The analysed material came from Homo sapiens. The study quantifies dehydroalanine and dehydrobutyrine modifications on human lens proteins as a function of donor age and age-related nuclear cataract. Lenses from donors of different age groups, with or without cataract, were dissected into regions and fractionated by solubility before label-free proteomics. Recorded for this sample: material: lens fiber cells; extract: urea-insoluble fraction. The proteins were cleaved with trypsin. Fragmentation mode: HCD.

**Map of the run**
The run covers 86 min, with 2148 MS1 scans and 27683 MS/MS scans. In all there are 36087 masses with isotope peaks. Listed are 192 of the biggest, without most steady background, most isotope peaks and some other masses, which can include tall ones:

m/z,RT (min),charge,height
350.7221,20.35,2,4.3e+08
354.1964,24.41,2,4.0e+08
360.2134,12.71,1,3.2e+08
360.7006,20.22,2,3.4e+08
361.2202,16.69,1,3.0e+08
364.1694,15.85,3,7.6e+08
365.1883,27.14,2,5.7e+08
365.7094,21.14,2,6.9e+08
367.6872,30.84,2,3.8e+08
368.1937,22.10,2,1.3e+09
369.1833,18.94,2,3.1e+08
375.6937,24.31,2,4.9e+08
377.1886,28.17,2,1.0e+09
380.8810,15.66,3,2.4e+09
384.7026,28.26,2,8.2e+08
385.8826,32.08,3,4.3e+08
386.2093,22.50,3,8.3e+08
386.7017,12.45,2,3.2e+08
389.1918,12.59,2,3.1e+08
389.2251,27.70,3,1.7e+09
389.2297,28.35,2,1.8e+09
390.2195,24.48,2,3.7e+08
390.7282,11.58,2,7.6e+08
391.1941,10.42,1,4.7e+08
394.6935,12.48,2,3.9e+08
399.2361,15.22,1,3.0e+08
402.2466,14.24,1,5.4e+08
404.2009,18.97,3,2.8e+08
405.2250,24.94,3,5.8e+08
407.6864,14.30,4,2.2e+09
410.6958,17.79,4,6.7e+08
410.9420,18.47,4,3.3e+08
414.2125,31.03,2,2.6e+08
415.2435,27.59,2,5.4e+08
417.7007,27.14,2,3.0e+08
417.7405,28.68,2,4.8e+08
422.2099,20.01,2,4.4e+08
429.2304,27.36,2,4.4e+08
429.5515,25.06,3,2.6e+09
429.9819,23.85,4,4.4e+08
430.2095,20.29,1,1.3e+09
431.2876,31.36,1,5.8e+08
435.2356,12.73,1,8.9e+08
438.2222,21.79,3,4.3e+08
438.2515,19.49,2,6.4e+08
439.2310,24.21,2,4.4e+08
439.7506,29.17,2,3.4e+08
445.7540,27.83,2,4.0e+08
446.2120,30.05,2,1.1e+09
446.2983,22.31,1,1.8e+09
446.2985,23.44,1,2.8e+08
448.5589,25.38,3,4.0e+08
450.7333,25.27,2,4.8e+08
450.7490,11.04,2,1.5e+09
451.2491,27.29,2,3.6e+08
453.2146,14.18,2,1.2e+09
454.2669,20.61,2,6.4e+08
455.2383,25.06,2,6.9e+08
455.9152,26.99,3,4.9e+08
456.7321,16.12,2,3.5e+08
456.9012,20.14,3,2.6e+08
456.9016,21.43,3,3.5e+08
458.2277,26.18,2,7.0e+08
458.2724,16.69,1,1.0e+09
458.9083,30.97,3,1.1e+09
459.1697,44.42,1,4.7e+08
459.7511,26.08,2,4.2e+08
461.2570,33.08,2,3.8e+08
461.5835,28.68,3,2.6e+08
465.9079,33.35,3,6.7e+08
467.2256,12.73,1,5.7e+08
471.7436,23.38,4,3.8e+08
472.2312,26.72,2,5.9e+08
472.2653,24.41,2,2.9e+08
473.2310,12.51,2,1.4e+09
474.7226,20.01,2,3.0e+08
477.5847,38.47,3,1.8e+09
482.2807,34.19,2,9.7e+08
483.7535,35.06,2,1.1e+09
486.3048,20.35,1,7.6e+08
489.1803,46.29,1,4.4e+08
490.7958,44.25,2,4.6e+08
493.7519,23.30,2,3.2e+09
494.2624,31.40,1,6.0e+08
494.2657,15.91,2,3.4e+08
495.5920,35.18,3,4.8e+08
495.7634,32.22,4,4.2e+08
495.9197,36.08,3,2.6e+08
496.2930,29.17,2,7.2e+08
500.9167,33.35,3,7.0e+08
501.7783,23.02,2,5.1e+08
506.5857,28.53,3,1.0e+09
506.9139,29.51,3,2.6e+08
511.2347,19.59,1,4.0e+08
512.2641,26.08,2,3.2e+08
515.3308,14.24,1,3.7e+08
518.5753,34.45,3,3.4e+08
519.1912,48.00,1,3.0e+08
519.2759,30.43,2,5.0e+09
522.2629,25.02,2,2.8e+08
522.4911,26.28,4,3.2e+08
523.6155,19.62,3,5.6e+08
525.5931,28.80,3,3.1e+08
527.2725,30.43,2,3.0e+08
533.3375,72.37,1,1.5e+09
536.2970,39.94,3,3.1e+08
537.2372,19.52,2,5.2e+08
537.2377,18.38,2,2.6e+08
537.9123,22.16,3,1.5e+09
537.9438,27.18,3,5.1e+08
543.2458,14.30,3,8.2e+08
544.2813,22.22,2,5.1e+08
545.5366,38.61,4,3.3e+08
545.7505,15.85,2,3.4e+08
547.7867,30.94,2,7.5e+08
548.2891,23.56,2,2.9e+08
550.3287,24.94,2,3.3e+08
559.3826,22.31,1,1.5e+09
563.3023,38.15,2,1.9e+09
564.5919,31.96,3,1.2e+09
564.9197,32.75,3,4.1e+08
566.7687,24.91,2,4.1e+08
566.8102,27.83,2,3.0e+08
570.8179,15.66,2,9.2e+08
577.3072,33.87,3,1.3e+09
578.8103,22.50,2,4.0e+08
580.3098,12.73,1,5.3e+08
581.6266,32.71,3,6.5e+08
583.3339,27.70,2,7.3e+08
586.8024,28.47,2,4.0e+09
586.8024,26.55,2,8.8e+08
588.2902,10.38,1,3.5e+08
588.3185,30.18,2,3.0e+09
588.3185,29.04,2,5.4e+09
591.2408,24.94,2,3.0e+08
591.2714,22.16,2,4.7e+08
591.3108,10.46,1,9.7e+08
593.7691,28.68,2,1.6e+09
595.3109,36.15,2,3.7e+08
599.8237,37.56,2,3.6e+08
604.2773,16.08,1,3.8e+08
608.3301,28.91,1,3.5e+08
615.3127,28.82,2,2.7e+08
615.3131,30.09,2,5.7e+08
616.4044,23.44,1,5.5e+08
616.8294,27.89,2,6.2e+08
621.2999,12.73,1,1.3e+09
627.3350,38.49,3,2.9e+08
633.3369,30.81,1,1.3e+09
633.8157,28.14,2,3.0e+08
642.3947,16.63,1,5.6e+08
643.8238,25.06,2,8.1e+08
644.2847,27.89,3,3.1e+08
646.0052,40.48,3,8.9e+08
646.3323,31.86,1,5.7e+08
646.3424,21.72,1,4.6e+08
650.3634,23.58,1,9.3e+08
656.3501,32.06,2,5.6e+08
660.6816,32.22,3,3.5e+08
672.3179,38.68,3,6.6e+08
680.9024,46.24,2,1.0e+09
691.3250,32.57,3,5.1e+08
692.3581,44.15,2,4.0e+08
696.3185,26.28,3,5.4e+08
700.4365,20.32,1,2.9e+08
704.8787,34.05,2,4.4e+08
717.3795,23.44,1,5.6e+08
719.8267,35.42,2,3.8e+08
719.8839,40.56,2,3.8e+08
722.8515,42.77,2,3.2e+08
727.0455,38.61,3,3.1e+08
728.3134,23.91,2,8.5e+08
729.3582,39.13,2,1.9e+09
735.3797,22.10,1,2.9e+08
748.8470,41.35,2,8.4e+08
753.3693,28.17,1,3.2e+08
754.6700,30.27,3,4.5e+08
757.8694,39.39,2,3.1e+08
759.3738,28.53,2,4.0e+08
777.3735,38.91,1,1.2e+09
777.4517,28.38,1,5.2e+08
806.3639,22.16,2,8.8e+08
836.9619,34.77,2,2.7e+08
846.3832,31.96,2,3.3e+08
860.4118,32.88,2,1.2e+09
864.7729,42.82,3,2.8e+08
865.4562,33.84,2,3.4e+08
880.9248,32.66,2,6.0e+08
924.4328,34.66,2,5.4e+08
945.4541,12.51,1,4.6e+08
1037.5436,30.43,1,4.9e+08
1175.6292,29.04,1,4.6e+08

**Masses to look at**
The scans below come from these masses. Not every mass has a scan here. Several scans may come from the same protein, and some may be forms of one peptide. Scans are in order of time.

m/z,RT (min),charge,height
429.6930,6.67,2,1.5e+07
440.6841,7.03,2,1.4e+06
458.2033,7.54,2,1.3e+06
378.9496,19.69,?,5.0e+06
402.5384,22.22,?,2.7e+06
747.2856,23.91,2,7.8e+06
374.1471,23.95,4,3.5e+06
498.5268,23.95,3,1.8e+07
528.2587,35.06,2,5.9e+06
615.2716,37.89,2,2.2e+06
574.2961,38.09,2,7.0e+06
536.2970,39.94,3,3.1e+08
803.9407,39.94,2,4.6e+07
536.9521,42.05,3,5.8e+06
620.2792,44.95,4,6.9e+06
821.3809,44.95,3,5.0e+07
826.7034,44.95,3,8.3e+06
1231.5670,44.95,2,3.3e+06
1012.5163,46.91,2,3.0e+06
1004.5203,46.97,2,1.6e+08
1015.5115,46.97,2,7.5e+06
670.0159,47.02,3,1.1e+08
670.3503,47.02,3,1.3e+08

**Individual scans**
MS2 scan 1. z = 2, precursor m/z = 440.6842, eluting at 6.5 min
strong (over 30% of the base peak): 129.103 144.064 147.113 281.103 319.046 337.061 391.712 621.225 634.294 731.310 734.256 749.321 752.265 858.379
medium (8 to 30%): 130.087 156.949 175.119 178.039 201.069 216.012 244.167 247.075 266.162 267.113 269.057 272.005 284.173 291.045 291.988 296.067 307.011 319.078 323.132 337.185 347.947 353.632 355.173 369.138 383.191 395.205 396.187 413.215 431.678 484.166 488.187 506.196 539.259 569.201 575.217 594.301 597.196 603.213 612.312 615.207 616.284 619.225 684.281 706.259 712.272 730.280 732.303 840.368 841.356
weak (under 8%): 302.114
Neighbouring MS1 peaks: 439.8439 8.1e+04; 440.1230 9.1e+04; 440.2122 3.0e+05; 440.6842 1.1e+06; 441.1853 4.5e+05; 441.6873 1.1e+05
Proposed sequence: MDAQEHK, carrying a sodium ion in place of a proton (+21.982 Da) at an undetermined site
Confidence: 0.90
Competing matches: n/a
Source protein: Beta-crystallin B1 (CRYBB1, P53674)
Identified fragments:
- 147.113: y1
- 284.173: y2
- 634.294: y5
- 749.321: y6
- 247.075: b2
- 597.196: b5
- 734.256: b6
- 129.103: y1-H2O
- 130.087: y1-NH3
- 266.162: y2-H2O
- 616.284: y5-H2O
- 731.310: y6-H2O
- 569.201: a5
- 706.259: a6
- 431.678: precursor-H2O^2+
- 488.187: AQE[Cation:Na]H internal

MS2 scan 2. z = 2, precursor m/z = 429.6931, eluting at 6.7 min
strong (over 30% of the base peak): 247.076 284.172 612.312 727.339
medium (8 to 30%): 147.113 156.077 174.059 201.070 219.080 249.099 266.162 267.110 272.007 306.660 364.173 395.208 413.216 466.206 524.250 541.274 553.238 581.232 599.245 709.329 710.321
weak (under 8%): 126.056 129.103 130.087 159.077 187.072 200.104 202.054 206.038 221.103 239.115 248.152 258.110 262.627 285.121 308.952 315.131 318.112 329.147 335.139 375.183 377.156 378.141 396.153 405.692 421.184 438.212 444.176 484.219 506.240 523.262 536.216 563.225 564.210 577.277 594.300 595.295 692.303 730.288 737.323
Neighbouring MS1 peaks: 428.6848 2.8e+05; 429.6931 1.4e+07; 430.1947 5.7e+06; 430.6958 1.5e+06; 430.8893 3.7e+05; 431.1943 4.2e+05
Against scan 1, the neutral mass is about 21.98 Da lighter. The peaks in common include that scan's b2, y1 and y2. Moved by the same mass: that scan's y5 to 612.312, y6 to 727.339.
Proposed sequence: MDAQEHK
Confidence: 0.99
Competing matches: n/a
Source protein: Beta-crystallin B1 (CRYBB1, P53674)
Identified fragments:
- 147.113: y1
- 284.172: y2
- 413.216: y3
- 541.274: y4
- 612.312: y5
- 306.660: y5^2+
- 727.339: y6
- 364.173: y6^2+
- 247.076: b2
- 318.112: b3
- 129.103: y1-H2O
- 130.087: y1-NH3
- 266.162: y2-H2O
- 395.208: y3-H2O
- 523.262: y4-H2O
- 524.250: y4-NH3
- 262.627: y4-NH3^2+
- 594.300: y5-H2O
- 709.329: y6-H2O
- 219.080: a2
- 421.184: precursor-NH3^2+
- 159.077: DA-CO internal
- 187.072: DA internal
- 200.104: AQ internal
- 239.115: EH-CO internal
- 249.099: EH-H2O internal
- 258.110: QE internal
- 267.110: EH internal
- 315.131: DAQ internal
- 329.147: AQE internal
- 444.176: DAQE internal
- 466.206: AQEH internal

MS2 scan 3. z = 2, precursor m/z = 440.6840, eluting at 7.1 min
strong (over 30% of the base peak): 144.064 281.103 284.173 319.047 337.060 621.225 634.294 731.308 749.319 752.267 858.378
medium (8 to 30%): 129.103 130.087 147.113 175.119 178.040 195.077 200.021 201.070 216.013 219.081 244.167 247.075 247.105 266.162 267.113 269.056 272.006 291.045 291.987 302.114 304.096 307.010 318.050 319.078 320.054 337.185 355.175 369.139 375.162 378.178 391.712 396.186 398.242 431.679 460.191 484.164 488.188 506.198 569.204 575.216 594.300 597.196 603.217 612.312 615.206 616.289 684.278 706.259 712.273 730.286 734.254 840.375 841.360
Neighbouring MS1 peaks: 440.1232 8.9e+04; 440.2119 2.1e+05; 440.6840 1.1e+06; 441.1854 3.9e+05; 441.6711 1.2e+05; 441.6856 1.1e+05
The same precursor as scan 1. The peaks in common include that scan's b2, b5, b6, y1, y2, y5 and y6.
Proposed sequence: MDAQEHK with a sodium ion in place of a proton (+21.982 Da); the site is not settled
Confidence: 0.90
Competing matches: n/a
Source protein: Beta-crystallin B1 (CRYBB1, P53674)
Identified fragments:
- 147.113: y1
- 284.173: y2
- 634.294: y5
- 749.319: y6
- 375.162: y6^2+
- 247.075: b2
- 597.196: b5
- 734.254: b6
- 129.103: y1-H2O
- 130.087: y1-NH3
- 266.162: y2-H2O
- 616.289: y5-H2O
- 731.308: y6-H2O
- 219.081: a2
- 569.204: a5
- 706.259: a6
- 431.679: precursor-H2O^2+
- 488.188: AQE[Cation:Na]H internal

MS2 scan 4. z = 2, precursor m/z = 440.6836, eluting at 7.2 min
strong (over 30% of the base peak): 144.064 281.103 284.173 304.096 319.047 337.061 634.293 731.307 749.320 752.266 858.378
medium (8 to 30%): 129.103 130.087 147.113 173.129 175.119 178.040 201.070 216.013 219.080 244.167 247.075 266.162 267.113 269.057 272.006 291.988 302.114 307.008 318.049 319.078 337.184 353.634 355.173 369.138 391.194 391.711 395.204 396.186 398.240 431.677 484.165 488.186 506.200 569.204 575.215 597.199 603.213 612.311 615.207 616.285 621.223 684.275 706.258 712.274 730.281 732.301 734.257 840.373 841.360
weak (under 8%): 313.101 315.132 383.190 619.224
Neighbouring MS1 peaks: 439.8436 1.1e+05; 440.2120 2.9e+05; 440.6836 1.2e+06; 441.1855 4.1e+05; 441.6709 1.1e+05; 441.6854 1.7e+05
Same precursor as scan 3 and at about the same time. A modification may sit on another residue here, which would move the fragments between the two sites. Shared peaks include scan 3's b5, b6, y1, y2 and y6.
Proposed sequence: MDAQEHK with a sodium ion in place of a proton (+21.982 Da) (unlocalised)
Confidence: 0.90
Competing matches: n/a
Source protein: Beta-crystallin B1 (CRYBB1, P53674)
Identified fragments:
- 147.113: y1
- 284.173: y2
- 612.311: y5
- 749.320: y6
- 269.057: b2
- 597.199: b5
- 734.257: b6
- 129.103: y1-H2O
- 130.087: y1-NH3
- 266.162: y2-H2O
- 395.204: y3-H2O
- 396.186: y3-NH3
- 731.307: y6-H2O
- 732.301: y6-NH3
- 569.204: a5
- 706.258: a6
- 431.677: precursor-H2O^2+

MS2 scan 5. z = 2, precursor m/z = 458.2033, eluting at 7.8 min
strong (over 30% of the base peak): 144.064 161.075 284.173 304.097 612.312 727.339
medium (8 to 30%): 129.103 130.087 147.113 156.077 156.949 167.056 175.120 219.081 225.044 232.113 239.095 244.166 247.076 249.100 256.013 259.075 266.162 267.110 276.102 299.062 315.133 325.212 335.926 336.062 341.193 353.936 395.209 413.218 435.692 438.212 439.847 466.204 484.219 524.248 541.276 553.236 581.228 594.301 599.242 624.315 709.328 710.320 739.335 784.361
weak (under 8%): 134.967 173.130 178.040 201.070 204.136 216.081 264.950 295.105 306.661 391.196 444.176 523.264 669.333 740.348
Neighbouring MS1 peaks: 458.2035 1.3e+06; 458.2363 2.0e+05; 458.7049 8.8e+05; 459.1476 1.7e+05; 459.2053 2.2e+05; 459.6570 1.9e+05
Relative to scan 2, the neutral mass is about 57.02 Da heavier. Recurring here: that scan's y1, y2, y3, y4, y5, y5^2+ and y6. Shifted by that mass: that scan's b2 to 304.097.
Proposed sequence: [Carbamidomethyl]-MDAQEHK
Confidence: 0.75
Competing matches: n/a
Source protein: Beta-crystallin B1 (CRYBB1, P53674), if the peptide is right
Identified fragments:
- 147.113: y1
- 284.173: y2
- 413.218: y3
- 541.276: y4
- 612.312: y5
- 306.661: y5^2+
- 727.339: y6
- 304.097: b2
- 129.103: y1-H2O
- 130.087: y1-NH3
- 266.162: y2-H2O
- 395.209: y3-H2O
- 523.264: y4-H2O
- 524.248: y4-NH3
- 594.301: y5-H2O
- 709.328: y6-H2O
- 161.075: a1
- 276.102: a2
- 249.100: EH-H2O internal
- 267.110: EH internal
- 315.133: DAQ internal
- 444.176: DAQE internal
- 466.204: AQEH internal

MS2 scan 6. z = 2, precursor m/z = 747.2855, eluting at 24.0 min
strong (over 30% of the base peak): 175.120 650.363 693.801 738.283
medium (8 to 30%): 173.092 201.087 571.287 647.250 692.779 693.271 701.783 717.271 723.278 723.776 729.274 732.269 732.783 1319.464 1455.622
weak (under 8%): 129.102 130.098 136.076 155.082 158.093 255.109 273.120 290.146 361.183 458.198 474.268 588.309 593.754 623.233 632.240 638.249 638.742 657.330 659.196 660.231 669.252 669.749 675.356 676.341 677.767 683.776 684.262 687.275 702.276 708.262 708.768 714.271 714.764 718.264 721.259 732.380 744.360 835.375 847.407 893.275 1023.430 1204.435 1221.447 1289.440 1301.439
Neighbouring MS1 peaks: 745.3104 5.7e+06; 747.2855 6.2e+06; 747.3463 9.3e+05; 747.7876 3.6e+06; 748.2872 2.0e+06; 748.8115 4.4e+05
Proposed sequence: AEFSGEC[Carbamidomethyl]SNLADR, carrying a calcium ion in place of two protons (+37.947 Da) at an undetermined site
Confidence: 0.90
Competing matches: n/a
Source protein: Beta-crystallin B1 (CRYBB1, P53674)
Identified fragments:
- 175.120: y1
- 290.146: y2
- 361.183: y3
- 474.268: y4
- 588.309: y5
- 835.375: y7
- 647.250: y11^2+
- 201.087: b2
- 659.196: b6
- 1204.435: b11
- 1319.464: b12
- 158.093: y1-NH3
- 273.120: y2-NH3
- 571.287: y5-NH3
- 657.330: y6-H2O
- 638.249: y11-H2O^2+
- 638.742: y11-NH3^2+
- 1301.439: b12-H2O
- 173.092: a2
- 738.283: precursor-H2O^2+

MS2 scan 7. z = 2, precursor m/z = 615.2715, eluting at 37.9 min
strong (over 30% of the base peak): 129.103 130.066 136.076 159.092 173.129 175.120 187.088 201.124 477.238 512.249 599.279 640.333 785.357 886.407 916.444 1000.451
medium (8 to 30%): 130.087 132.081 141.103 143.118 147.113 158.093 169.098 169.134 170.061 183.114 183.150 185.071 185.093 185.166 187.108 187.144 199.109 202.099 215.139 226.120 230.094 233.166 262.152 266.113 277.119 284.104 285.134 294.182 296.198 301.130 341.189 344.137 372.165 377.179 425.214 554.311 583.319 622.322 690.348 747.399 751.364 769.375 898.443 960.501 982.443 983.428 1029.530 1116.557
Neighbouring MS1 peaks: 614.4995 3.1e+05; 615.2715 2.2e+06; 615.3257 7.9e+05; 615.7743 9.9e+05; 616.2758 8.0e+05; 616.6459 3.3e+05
Proposed sequence: [Carbamyl]-WNTWSSSYR
Confidence: 0.85
Competing matches: n/a
Source protein: Beta-crystallin B1 (CRYBB1, P53674)
Identified fragments:
- 175.120: y1
- 425.214: y3
- 512.249: y4
- 599.279: y5
- 785.357: y6
- 886.407: y7
- 1000.451: y8
- 230.094: b1
- 344.137: b2
- 158.093: y1-NH3
- 982.443: y8-H2O
- 983.428: y8-NH3
- 202.099: a1
- 136.076: immonium Y
- 159.092: immonium W

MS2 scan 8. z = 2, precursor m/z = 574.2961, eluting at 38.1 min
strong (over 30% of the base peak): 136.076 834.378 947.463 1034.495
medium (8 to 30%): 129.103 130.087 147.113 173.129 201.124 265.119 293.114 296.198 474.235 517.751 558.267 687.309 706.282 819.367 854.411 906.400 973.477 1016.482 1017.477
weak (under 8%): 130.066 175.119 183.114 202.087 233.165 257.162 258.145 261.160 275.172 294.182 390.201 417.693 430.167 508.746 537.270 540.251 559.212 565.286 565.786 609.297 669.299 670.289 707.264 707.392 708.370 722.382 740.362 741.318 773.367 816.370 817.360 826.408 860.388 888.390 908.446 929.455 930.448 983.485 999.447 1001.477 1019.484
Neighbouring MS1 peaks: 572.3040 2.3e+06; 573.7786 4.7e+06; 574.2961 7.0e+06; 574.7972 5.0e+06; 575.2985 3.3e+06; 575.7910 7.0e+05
Proposed sequence: ISLFEGANFK with a sodium ion in place of a proton (+21.982 Da) (unlocalised)
Confidence: 0.90
Competing matches: n/a
Source protein: Beta-crystallin B1 (CRYBB1, P53674)
Identified fragments:
- 147.113: y1
- 294.182: y2
- 687.309: y6
- 834.378: y7
- 417.693: y7^2+
- 947.463: y8
- 474.235: y8^2+
- 1034.495: y9
- 517.751: y9^2+
- 201.124: b2
- 740.362: b7
- 854.411: b8
- 1001.477: b9
- 129.103: y1-H2O
- 130.087: y1-NH3
- 669.299: y6-H2O
- 670.289: y6-NH3
- 816.370: y7-H2O
- 817.360: y7-NH3
- 929.455: y8-H2O
- 1016.482: y9-H2O
- 1017.477: y9-NH3
- 508.746: y9-H2O^2+
- 183.114: b2-H2O
- 296.198: b3-H2O
- 173.129: a2
- 826.408: a8
- 973.477: a9
- 565.286: precursor-H2O^2+
- 565.786: precursor-NH3^2+
- 233.165: LF-CO internal
- 261.160: LF internal

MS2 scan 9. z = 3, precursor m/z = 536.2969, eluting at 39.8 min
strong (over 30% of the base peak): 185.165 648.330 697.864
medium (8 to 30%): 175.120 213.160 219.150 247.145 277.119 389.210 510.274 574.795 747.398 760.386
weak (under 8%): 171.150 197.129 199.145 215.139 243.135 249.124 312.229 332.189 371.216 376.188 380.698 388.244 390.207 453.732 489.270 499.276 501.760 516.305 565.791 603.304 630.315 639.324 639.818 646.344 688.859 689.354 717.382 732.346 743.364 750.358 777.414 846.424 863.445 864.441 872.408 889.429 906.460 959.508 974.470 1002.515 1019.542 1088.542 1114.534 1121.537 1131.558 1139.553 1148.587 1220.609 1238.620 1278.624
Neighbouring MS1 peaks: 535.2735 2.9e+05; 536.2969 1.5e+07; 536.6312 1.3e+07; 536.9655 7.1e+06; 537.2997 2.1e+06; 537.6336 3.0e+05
Proposed sequence: LVVFELENFQGRR
Confidence: 0.99
Competing matches: n/a
Source protein: Beta-crystallin B1 (CRYBB1, P53674)
Identified fragments:
- 175.120: y1
- 388.244: y3
- 516.305: y4
- 332.189: y5^2+
- 777.414: y6
- 389.210: y6^2+
- 906.460: y7
- 453.732: y7^2+
- 1019.542: y8
- 510.274: y8^2+
- 1148.587: y9
- 574.795: y9^2+
- 648.330: y10^2+
- 697.864: y11^2+
- 747.398: y12^2+
- 213.160: b2
- 312.229: b3
- 371.216: y3-NH3
- 499.276: y4-NH3
- 646.344: y5-NH3
- 760.386: y6-NH3
- 380.698: y6-NH3^2+
- 889.429: y7-NH3
- 1002.515: y8-NH3
- 501.760: y8-NH3^2+
- 1131.558: y9-NH3
- 565.791: y9-H2O^2+
- 1278.624: y10-NH3
- 639.324: y10-H2O^2+
- 639.818: y10-NH3^2+
- 688.859: y11-H2O^2+
- 689.354: y11-NH3^2+
- 185.165: a2
- 171.150: VV-CO internal
- 199.145: VV internal
- 215.139: EL-CO internal
- 219.150: VF-CO internal
- 243.135: EL internal
- 247.145: VF internal
- 249.124: FE-CO internal
- 277.119: FE internal
- 376.188: VFE internal
- 489.270: VFEL internal

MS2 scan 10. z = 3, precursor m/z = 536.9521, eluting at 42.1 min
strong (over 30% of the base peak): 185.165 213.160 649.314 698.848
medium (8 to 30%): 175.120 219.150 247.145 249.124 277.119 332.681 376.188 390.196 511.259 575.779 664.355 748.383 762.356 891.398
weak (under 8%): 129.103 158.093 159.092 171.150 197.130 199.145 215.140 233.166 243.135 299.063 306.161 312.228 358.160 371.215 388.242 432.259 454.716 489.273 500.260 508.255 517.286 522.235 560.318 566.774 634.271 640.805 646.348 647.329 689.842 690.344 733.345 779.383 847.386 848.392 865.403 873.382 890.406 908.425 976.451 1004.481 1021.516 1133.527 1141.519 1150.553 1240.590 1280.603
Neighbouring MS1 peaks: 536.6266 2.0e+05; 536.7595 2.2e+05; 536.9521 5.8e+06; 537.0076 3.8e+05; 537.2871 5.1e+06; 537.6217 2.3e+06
Compared with scan 9, the neutral mass is about 1.97 Da heavier. The peaks in common include that scan's b2, b3, y1 and y3. Shifted by that mass, divided by the ion's charge: scan 9's y6 to 779.383, y6^2+ to 390.196, y7 to 908.425, y7^2+ to 454.716, y8 to 1021.516.
Proposed sequence: LVVFELEN[Deamidated]FQ[Deamidated]GRR
Confidence: 0.99
Competing matches: n/a
Source protein: Beta-crystallin B1 (CRYBB1, P53674)
Identified fragments:
- 175.120: y1
- 388.242: y3
- 517.286: y4
- 664.355: y5
- 332.681: y5^2+
- 779.383: y6
- 390.196: y6^2+
- 908.425: y7
- 454.716: y7^2+
- 1021.516: y8
- 511.259: y8^2+
- 1150.553: y9
- 575.779: y9^2+
- 649.314: y10^2+
- 698.848: y11^2+
- 748.383: y12^2+
- 213.160: b2
- 312.228: b3
- 158.093: y1-NH3
- 371.215: y3-NH3
- 500.260: y4-NH3
- 647.329: y5-NH3
- 762.356: y6-NH3
- 891.398: y7-NH3
- 1004.481: y8-NH3
- 1133.527: y9-NH3
- 566.774: y9-H2O^2+
- 1280.603: y10-NH3
- 640.805: y10-NH3^2+
- 689.842: y11-H2O^2+
- 185.165: a2
- 171.150: VV-CO internal
- 199.145: VV internal
- 215.140: EL-CO internal
- 219.150: VF-CO internal
- 243.135: EL internal
- 247.145: VF internal
- 249.124: FE-CO internal
- 277.119: FE internal
- 358.160: LEN[Deamidated] internal
- 376.188: VFE internal
- 489.273: VFEL internal
- 690.344: y11-H2O^2+ 13C

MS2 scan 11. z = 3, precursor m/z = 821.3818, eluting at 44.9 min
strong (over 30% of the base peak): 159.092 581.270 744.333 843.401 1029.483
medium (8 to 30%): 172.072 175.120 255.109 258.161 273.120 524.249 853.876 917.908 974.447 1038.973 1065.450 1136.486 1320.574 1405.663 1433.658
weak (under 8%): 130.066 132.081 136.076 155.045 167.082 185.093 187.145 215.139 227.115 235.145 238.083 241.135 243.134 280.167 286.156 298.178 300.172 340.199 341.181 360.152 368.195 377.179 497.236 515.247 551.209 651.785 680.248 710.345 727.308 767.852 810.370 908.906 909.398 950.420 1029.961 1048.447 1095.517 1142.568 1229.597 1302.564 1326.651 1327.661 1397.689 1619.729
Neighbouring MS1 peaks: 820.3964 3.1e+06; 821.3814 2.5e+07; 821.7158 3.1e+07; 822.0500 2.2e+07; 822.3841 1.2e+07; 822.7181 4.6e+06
Proposed sequence: GNTIEIQGDDAPSLWVYGFSDR + a sodium ion in place of a proton (+21.982 Da) (site open)
Confidence: 0.90
Competing matches: n/a
Source protein: Beta-crystallin B1 (CRYBB1, P53674)
Identified fragments:
- 175.120: y1
- 377.179: y3
- 524.249: y4
- 581.270: y5
- 744.333: y6
- 843.401: y7
- 1029.483: y8
- 1142.568: y9
- 1229.597: y10
- 1326.651: y11
- 1397.689: y12
- 853.876: y15^2+
- 917.908: y16^2+
- 974.447: y17^2+
- 1038.973: y18^2+
- 1095.517: y19^2+
- 172.072: b2
- 273.120: b3
- 515.247: b5
- 950.420: b9
- 1065.450: b10
- 1136.486: b11
- 1320.574: b13
- 1433.658: b14
- 1619.729: b15
- 360.152: y3-NH3
- 727.308: y6-NH3
- 908.906: y16-H2O^2+
- 909.398: y16-NH3^2+
- 1029.961: y18-H2O^2+
- 155.045: b2-NH3
- 255.109: b3-H2O
- 368.195: b4-H2O
- 497.236: b5-H2O
- 1302.564: b13-H2O
- 1405.663: a14
- 167.082: PS-H2O internal
- 185.093: PS internal
- 187.145: TI-CO internal
- 215.139: TI internal
- 243.134: IE internal
- 258.161: WV-CO internal
- 280.167: PSL-H2O internal
- 286.156: WV internal
- 298.178: PSL internal
- 300.172: LW internal
- 136.076: immonium Y
- 159.092: immonium W
- 1327.661: y11 13C

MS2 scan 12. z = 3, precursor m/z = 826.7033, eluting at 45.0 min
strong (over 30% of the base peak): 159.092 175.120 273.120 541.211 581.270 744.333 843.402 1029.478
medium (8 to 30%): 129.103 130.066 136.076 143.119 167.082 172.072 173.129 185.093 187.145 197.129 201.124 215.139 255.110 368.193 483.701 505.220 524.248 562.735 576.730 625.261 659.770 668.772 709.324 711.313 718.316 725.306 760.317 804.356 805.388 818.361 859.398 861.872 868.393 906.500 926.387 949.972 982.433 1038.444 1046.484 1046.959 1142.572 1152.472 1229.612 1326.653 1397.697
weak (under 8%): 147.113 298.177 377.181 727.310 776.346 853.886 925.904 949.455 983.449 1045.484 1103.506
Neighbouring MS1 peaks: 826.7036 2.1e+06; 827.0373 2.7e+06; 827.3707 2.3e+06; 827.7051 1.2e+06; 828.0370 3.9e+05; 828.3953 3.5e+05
Against scan 11, the neutral mass is about 15.96 Da heavier. Shared peaks include that scan's y5, y6, y7, y8, y9, y10, y11 and y12. Moved by the same mass, divided by the ion's charge: that scan's y15^2+ to 861.872, y16^2+ to 925.904, y17^2+ to 982.433, y18^2+ to 1046.959, y19^2+ to 1103.506.
Proposed sequence: GNTIEIQGDDAPSLWVYGFSDR with a calcium ion in place of two protons (+37.947 Da); the site is not settled
Confidence: 0.90
Competing matches: n/a
Source protein: Beta-crystallin B1 (CRYBB1, P53674)
Identified fragments:
- 175.120: y1
- 377.181: y3
- 524.248: y4
- 581.270: y5
- 744.333: y6
- 843.402: y7
- 1029.478: y8
- 1142.572: y9
- 1229.612: y10
- 1326.653: y11
- 1397.697: y12
- 861.872: y15^2+
- 925.904: y16^2+
- 982.433: y17^2+
- 1046.959: y18^2+
- 1103.506: y19^2+
- 172.072: b2
- 273.120: b3
- 727.310: y6-NH3
- 1038.444: y18-NH3^2+
- 255.110: b3-H2O
- 368.193: b4-H2O
- 167.082: PS-H2O internal
- 173.129: SL-CO internal
- 185.093: PS internal
- 187.145: TI-CO internal
- 197.129: TI-H2O internal
- 201.124: SL internal
- 215.139: TI internal
- 298.177: PSL internal
- 136.076: immonium Y
- 159.092: immonium W

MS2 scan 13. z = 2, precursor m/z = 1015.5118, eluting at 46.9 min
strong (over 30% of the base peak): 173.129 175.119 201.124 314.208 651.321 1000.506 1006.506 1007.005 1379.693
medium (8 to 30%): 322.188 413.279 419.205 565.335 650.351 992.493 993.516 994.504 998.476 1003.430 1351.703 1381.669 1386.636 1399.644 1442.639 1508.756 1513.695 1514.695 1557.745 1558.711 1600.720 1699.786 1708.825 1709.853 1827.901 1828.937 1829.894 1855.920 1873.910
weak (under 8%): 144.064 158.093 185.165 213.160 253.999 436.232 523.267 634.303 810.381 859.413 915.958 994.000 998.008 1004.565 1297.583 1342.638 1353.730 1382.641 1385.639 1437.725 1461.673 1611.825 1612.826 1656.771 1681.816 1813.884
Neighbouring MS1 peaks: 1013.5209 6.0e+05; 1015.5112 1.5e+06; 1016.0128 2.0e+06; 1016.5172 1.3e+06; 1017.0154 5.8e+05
Proposed sequence: no confident match

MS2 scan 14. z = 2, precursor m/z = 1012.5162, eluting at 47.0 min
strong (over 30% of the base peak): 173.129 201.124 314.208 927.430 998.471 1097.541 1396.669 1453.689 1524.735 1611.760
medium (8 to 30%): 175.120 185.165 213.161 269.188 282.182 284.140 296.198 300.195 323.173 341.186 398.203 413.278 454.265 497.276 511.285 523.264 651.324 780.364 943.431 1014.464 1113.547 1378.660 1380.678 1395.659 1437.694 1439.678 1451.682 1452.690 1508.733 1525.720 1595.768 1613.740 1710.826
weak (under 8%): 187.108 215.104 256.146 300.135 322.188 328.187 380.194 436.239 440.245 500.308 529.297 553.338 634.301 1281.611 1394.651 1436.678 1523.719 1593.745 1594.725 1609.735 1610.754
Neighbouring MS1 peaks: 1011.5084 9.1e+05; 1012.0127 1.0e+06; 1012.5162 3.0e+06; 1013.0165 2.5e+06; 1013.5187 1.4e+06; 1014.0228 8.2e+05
Proposed sequence: SIIVSAGPW[Oxidation]VAFEQSNFR
Confidence: 0.40
Competing matches: SIIVSAGP[Oxidation]WVAFEQSNFR (0.35)
Source protein: Beta-crystallin B1 (CRYBB1, P53674), if the peptide is right
Identified fragments for the first candidate:
- 175.120: y1
- 322.188: y2
- 523.264: y4
- 651.324: y5
- 780.364: y6
- 927.430: y7
- 998.471: y8
- 1097.541: y9
- 1396.669: y11
- 1453.689: y12
- 1524.735: y13
- 1611.760: y14
- 1710.826: y15
- 201.124: b2
- 314.208: b3
- 413.278: b4
- 500.308: b5
- 634.301: y5-NH3
- 1281.611: y10-H2O
- 1378.660: y11-H2O
- 1593.745: y14-H2O
- 1594.725: y14-NH3
- 296.198: b3-H2O
- 553.338: b6-H2O
- 173.129: a2
- 185.165: IV-CO internal
- 187.108: VS internal
- 213.161: IV internal
- 282.182: IVS-H2O internal
- 300.135: PW[Oxidation] internal
- 300.195: IVS internal

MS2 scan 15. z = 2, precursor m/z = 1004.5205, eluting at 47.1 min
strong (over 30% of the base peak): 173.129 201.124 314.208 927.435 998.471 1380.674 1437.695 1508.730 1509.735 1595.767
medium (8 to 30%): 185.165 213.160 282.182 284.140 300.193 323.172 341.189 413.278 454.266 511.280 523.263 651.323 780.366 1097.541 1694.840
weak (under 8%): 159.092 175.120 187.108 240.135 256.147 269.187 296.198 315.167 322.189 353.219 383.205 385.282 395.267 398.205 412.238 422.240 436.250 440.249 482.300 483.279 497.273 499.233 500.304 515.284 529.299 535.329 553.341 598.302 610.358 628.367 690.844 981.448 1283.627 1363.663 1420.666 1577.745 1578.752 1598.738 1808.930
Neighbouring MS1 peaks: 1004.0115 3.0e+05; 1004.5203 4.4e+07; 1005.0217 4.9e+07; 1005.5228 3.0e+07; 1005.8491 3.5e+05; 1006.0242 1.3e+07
Proposed sequence: SIIVSAGPWVAFEQSNFR
Confidence: 0.99
Competing matches: n/a
Source protein: Beta-crystallin B1 (CRYBB1, P53674)
Identified fragments:
- 175.120: y1
- 322.189: y2
- 523.263: y4
- 651.323: y5
- 780.366: y6
- 927.435: y7
- 998.471: y8
- 1097.541: y9
- 1283.627: y10
- 1380.674: y11
- 690.844: y11^2+
- 1437.695: y12
- 1508.730: y13
- 1595.767: y14
- 1694.840: y15
- 201.124: b2
- 314.208: b3
- 413.278: b4
- 628.367: b7
- 981.448: y8-NH3
- 1420.666: y12-NH3
- 1577.745: y14-H2O
- 1578.752: y14-NH3
- 296.198: b3-H2O
- 395.267: b4-H2O
- 482.300: b5-H2O
- 553.341: b6-H2O
- 610.358: b7-H2O
- 173.129: a2
- 385.282: a4
- 185.165: IV-CO internal
- 187.108: VS internal
- 213.160: IV internal
- 256.147: PW-CO internal
- 282.182: IVS-H2O internal
- 284.140: PW internal
- 300.193: IVS internal
- 315.167: VSAG internal
- 159.092: immonium W
- 1509.735: y13 13C

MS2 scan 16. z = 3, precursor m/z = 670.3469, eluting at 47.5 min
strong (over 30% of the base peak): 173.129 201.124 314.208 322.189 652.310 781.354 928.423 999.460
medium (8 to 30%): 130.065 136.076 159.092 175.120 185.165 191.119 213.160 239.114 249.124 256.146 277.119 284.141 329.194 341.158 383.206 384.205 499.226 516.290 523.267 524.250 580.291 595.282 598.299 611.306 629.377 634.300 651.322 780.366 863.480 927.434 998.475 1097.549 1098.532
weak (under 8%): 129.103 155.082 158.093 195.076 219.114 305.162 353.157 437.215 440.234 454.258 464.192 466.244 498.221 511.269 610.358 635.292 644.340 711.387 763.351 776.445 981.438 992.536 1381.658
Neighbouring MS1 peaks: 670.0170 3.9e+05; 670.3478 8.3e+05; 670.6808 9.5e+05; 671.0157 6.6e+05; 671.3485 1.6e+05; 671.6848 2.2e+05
Against scan 15, the neutral mass is about 0.99 Da heavier. Shared peaks include that scan's b2, b3, y1 and y2. Shifted by that mass: that scan's y4 to 524.250, y5 to 652.310, y6 to 781.354, y7 to 928.423, y8 to 999.460.
Proposed sequence: SIIVSAGPWVAFEQSN[Deamidated]FR
Confidence: 0.99
Competing matches: n/a
Source protein: Beta-crystallin B1 (CRYBB1, P53674)
Identified fragments:
- 175.120: y1
- 322.189: y2
- 437.215: y3
- 219.114: y3^2+
- 524.250: y4
- 652.310: y5
- 781.354: y6
- 928.423: y7
- 999.460: y8
- 1098.532: y9
- 1381.658: y11
- 201.124: b2
- 314.208: b3
- 158.093: y1-NH3
- 305.162: y2-NH3
- 634.300: y5-H2O
- 635.292: y5-NH3
- 763.351: y6-H2O
- 981.438: y8-H2O
- 610.358: b7-H2O
- 173.129: a2
- 155.082: GP internal
- 185.165: IV-CO internal
- 213.160: IV internal
- 249.124: FE-CO internal
- 256.146: PW-CO internal
- 277.119: FE internal
- 284.141: PW internal
- 440.234: GPWV internal
- 159.092: immonium W

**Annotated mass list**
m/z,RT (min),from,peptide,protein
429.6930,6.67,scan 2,MDAQEHK,CRYBB1
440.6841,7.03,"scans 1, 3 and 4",MDAQEHK with a sodium ion in place of a proton (+21.982 Da); the site is not settled,CRYBB1
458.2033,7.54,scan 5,[Carbamidomethyl]-MDAQEHK (uncertain),"CRYBB1, if the peptide is right"
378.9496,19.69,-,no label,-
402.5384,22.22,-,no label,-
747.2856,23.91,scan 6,"AEFSGEC[Carbamidomethyl]SNLADR and a calcium ion in place of two protons (+37.947 Da), position not fixed by the fragments",CRYBB1
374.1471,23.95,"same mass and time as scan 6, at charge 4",AEFSGEC[Carbamidomethyl]SNLADR with a calcium ion in place of two protons (+37.947 Da) (unlocalised),CRYBB1
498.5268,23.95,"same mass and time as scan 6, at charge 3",AEFSGEC[Carbamidomethyl]SNLADR with a calcium ion in place of two protons (+37.947 Da) (unlocalised),CRYBB1
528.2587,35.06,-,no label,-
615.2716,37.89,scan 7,[Carbamyl]-WNTWSSSYR,CRYBB1
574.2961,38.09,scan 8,"ISLFEGANFK and a sodium ion in place of a proton (+21.982 Da), position not fixed by the fragments",CRYBB1
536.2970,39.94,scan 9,LVVFELENFQGRR,CRYBB1
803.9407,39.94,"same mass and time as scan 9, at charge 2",LVVFELENFQGRR,CRYBB1
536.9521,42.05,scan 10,LVVFELEN[Deamidated]FQ[Deamidated]GRR,CRYBB1
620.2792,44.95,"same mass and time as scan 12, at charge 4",GNTIEIQGDDAPSLWVYGFSDR + a calcium ion in place of two protons (+37.947 Da) (site open),CRYBB1
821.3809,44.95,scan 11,"GNTIEIQGDDAPSLWVYGFSDR and a sodium ion in place of a proton (+21.982 Da), position not fixed by the fragments",CRYBB1
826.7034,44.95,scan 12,GNTIEIQGDDAPSLWVYGFSDR with a calcium ion in place of two protons (+37.947 Da) (unlocalised),CRYBB1
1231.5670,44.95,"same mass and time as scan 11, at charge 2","GNTIEIQGDDAPSLWVYGFSDR and a sodium ion in place of a proton (+21.982 Da), position not fixed by the fragments",CRYBB1
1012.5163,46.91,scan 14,SIIVSAGPW[Oxidation]VAFEQSNFR (only a guess),"CRYBB1, if the peptide is right"
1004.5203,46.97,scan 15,SIIVSAGPWVAFEQSNFR,CRYBB1
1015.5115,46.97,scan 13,no label,-
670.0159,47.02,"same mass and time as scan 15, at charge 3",SIIVSAGPWVAFEQSNFR,CRYBB1
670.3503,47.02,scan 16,SIIVSAGPWVAFEQSN[Deamidated]FR,CRYBB1

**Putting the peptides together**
- Scans 1, 2, 3, 4, 6, 7, 8, 9, 10, 11, 12, 15 and 16: 7 peptides of Beta-crystallin B1 (CRYBB1, P53674). These scans cover residues 61-86, 93-110, 124-132 and 144-182 of its 252 residues. Scans 5 and 14 may belong here too.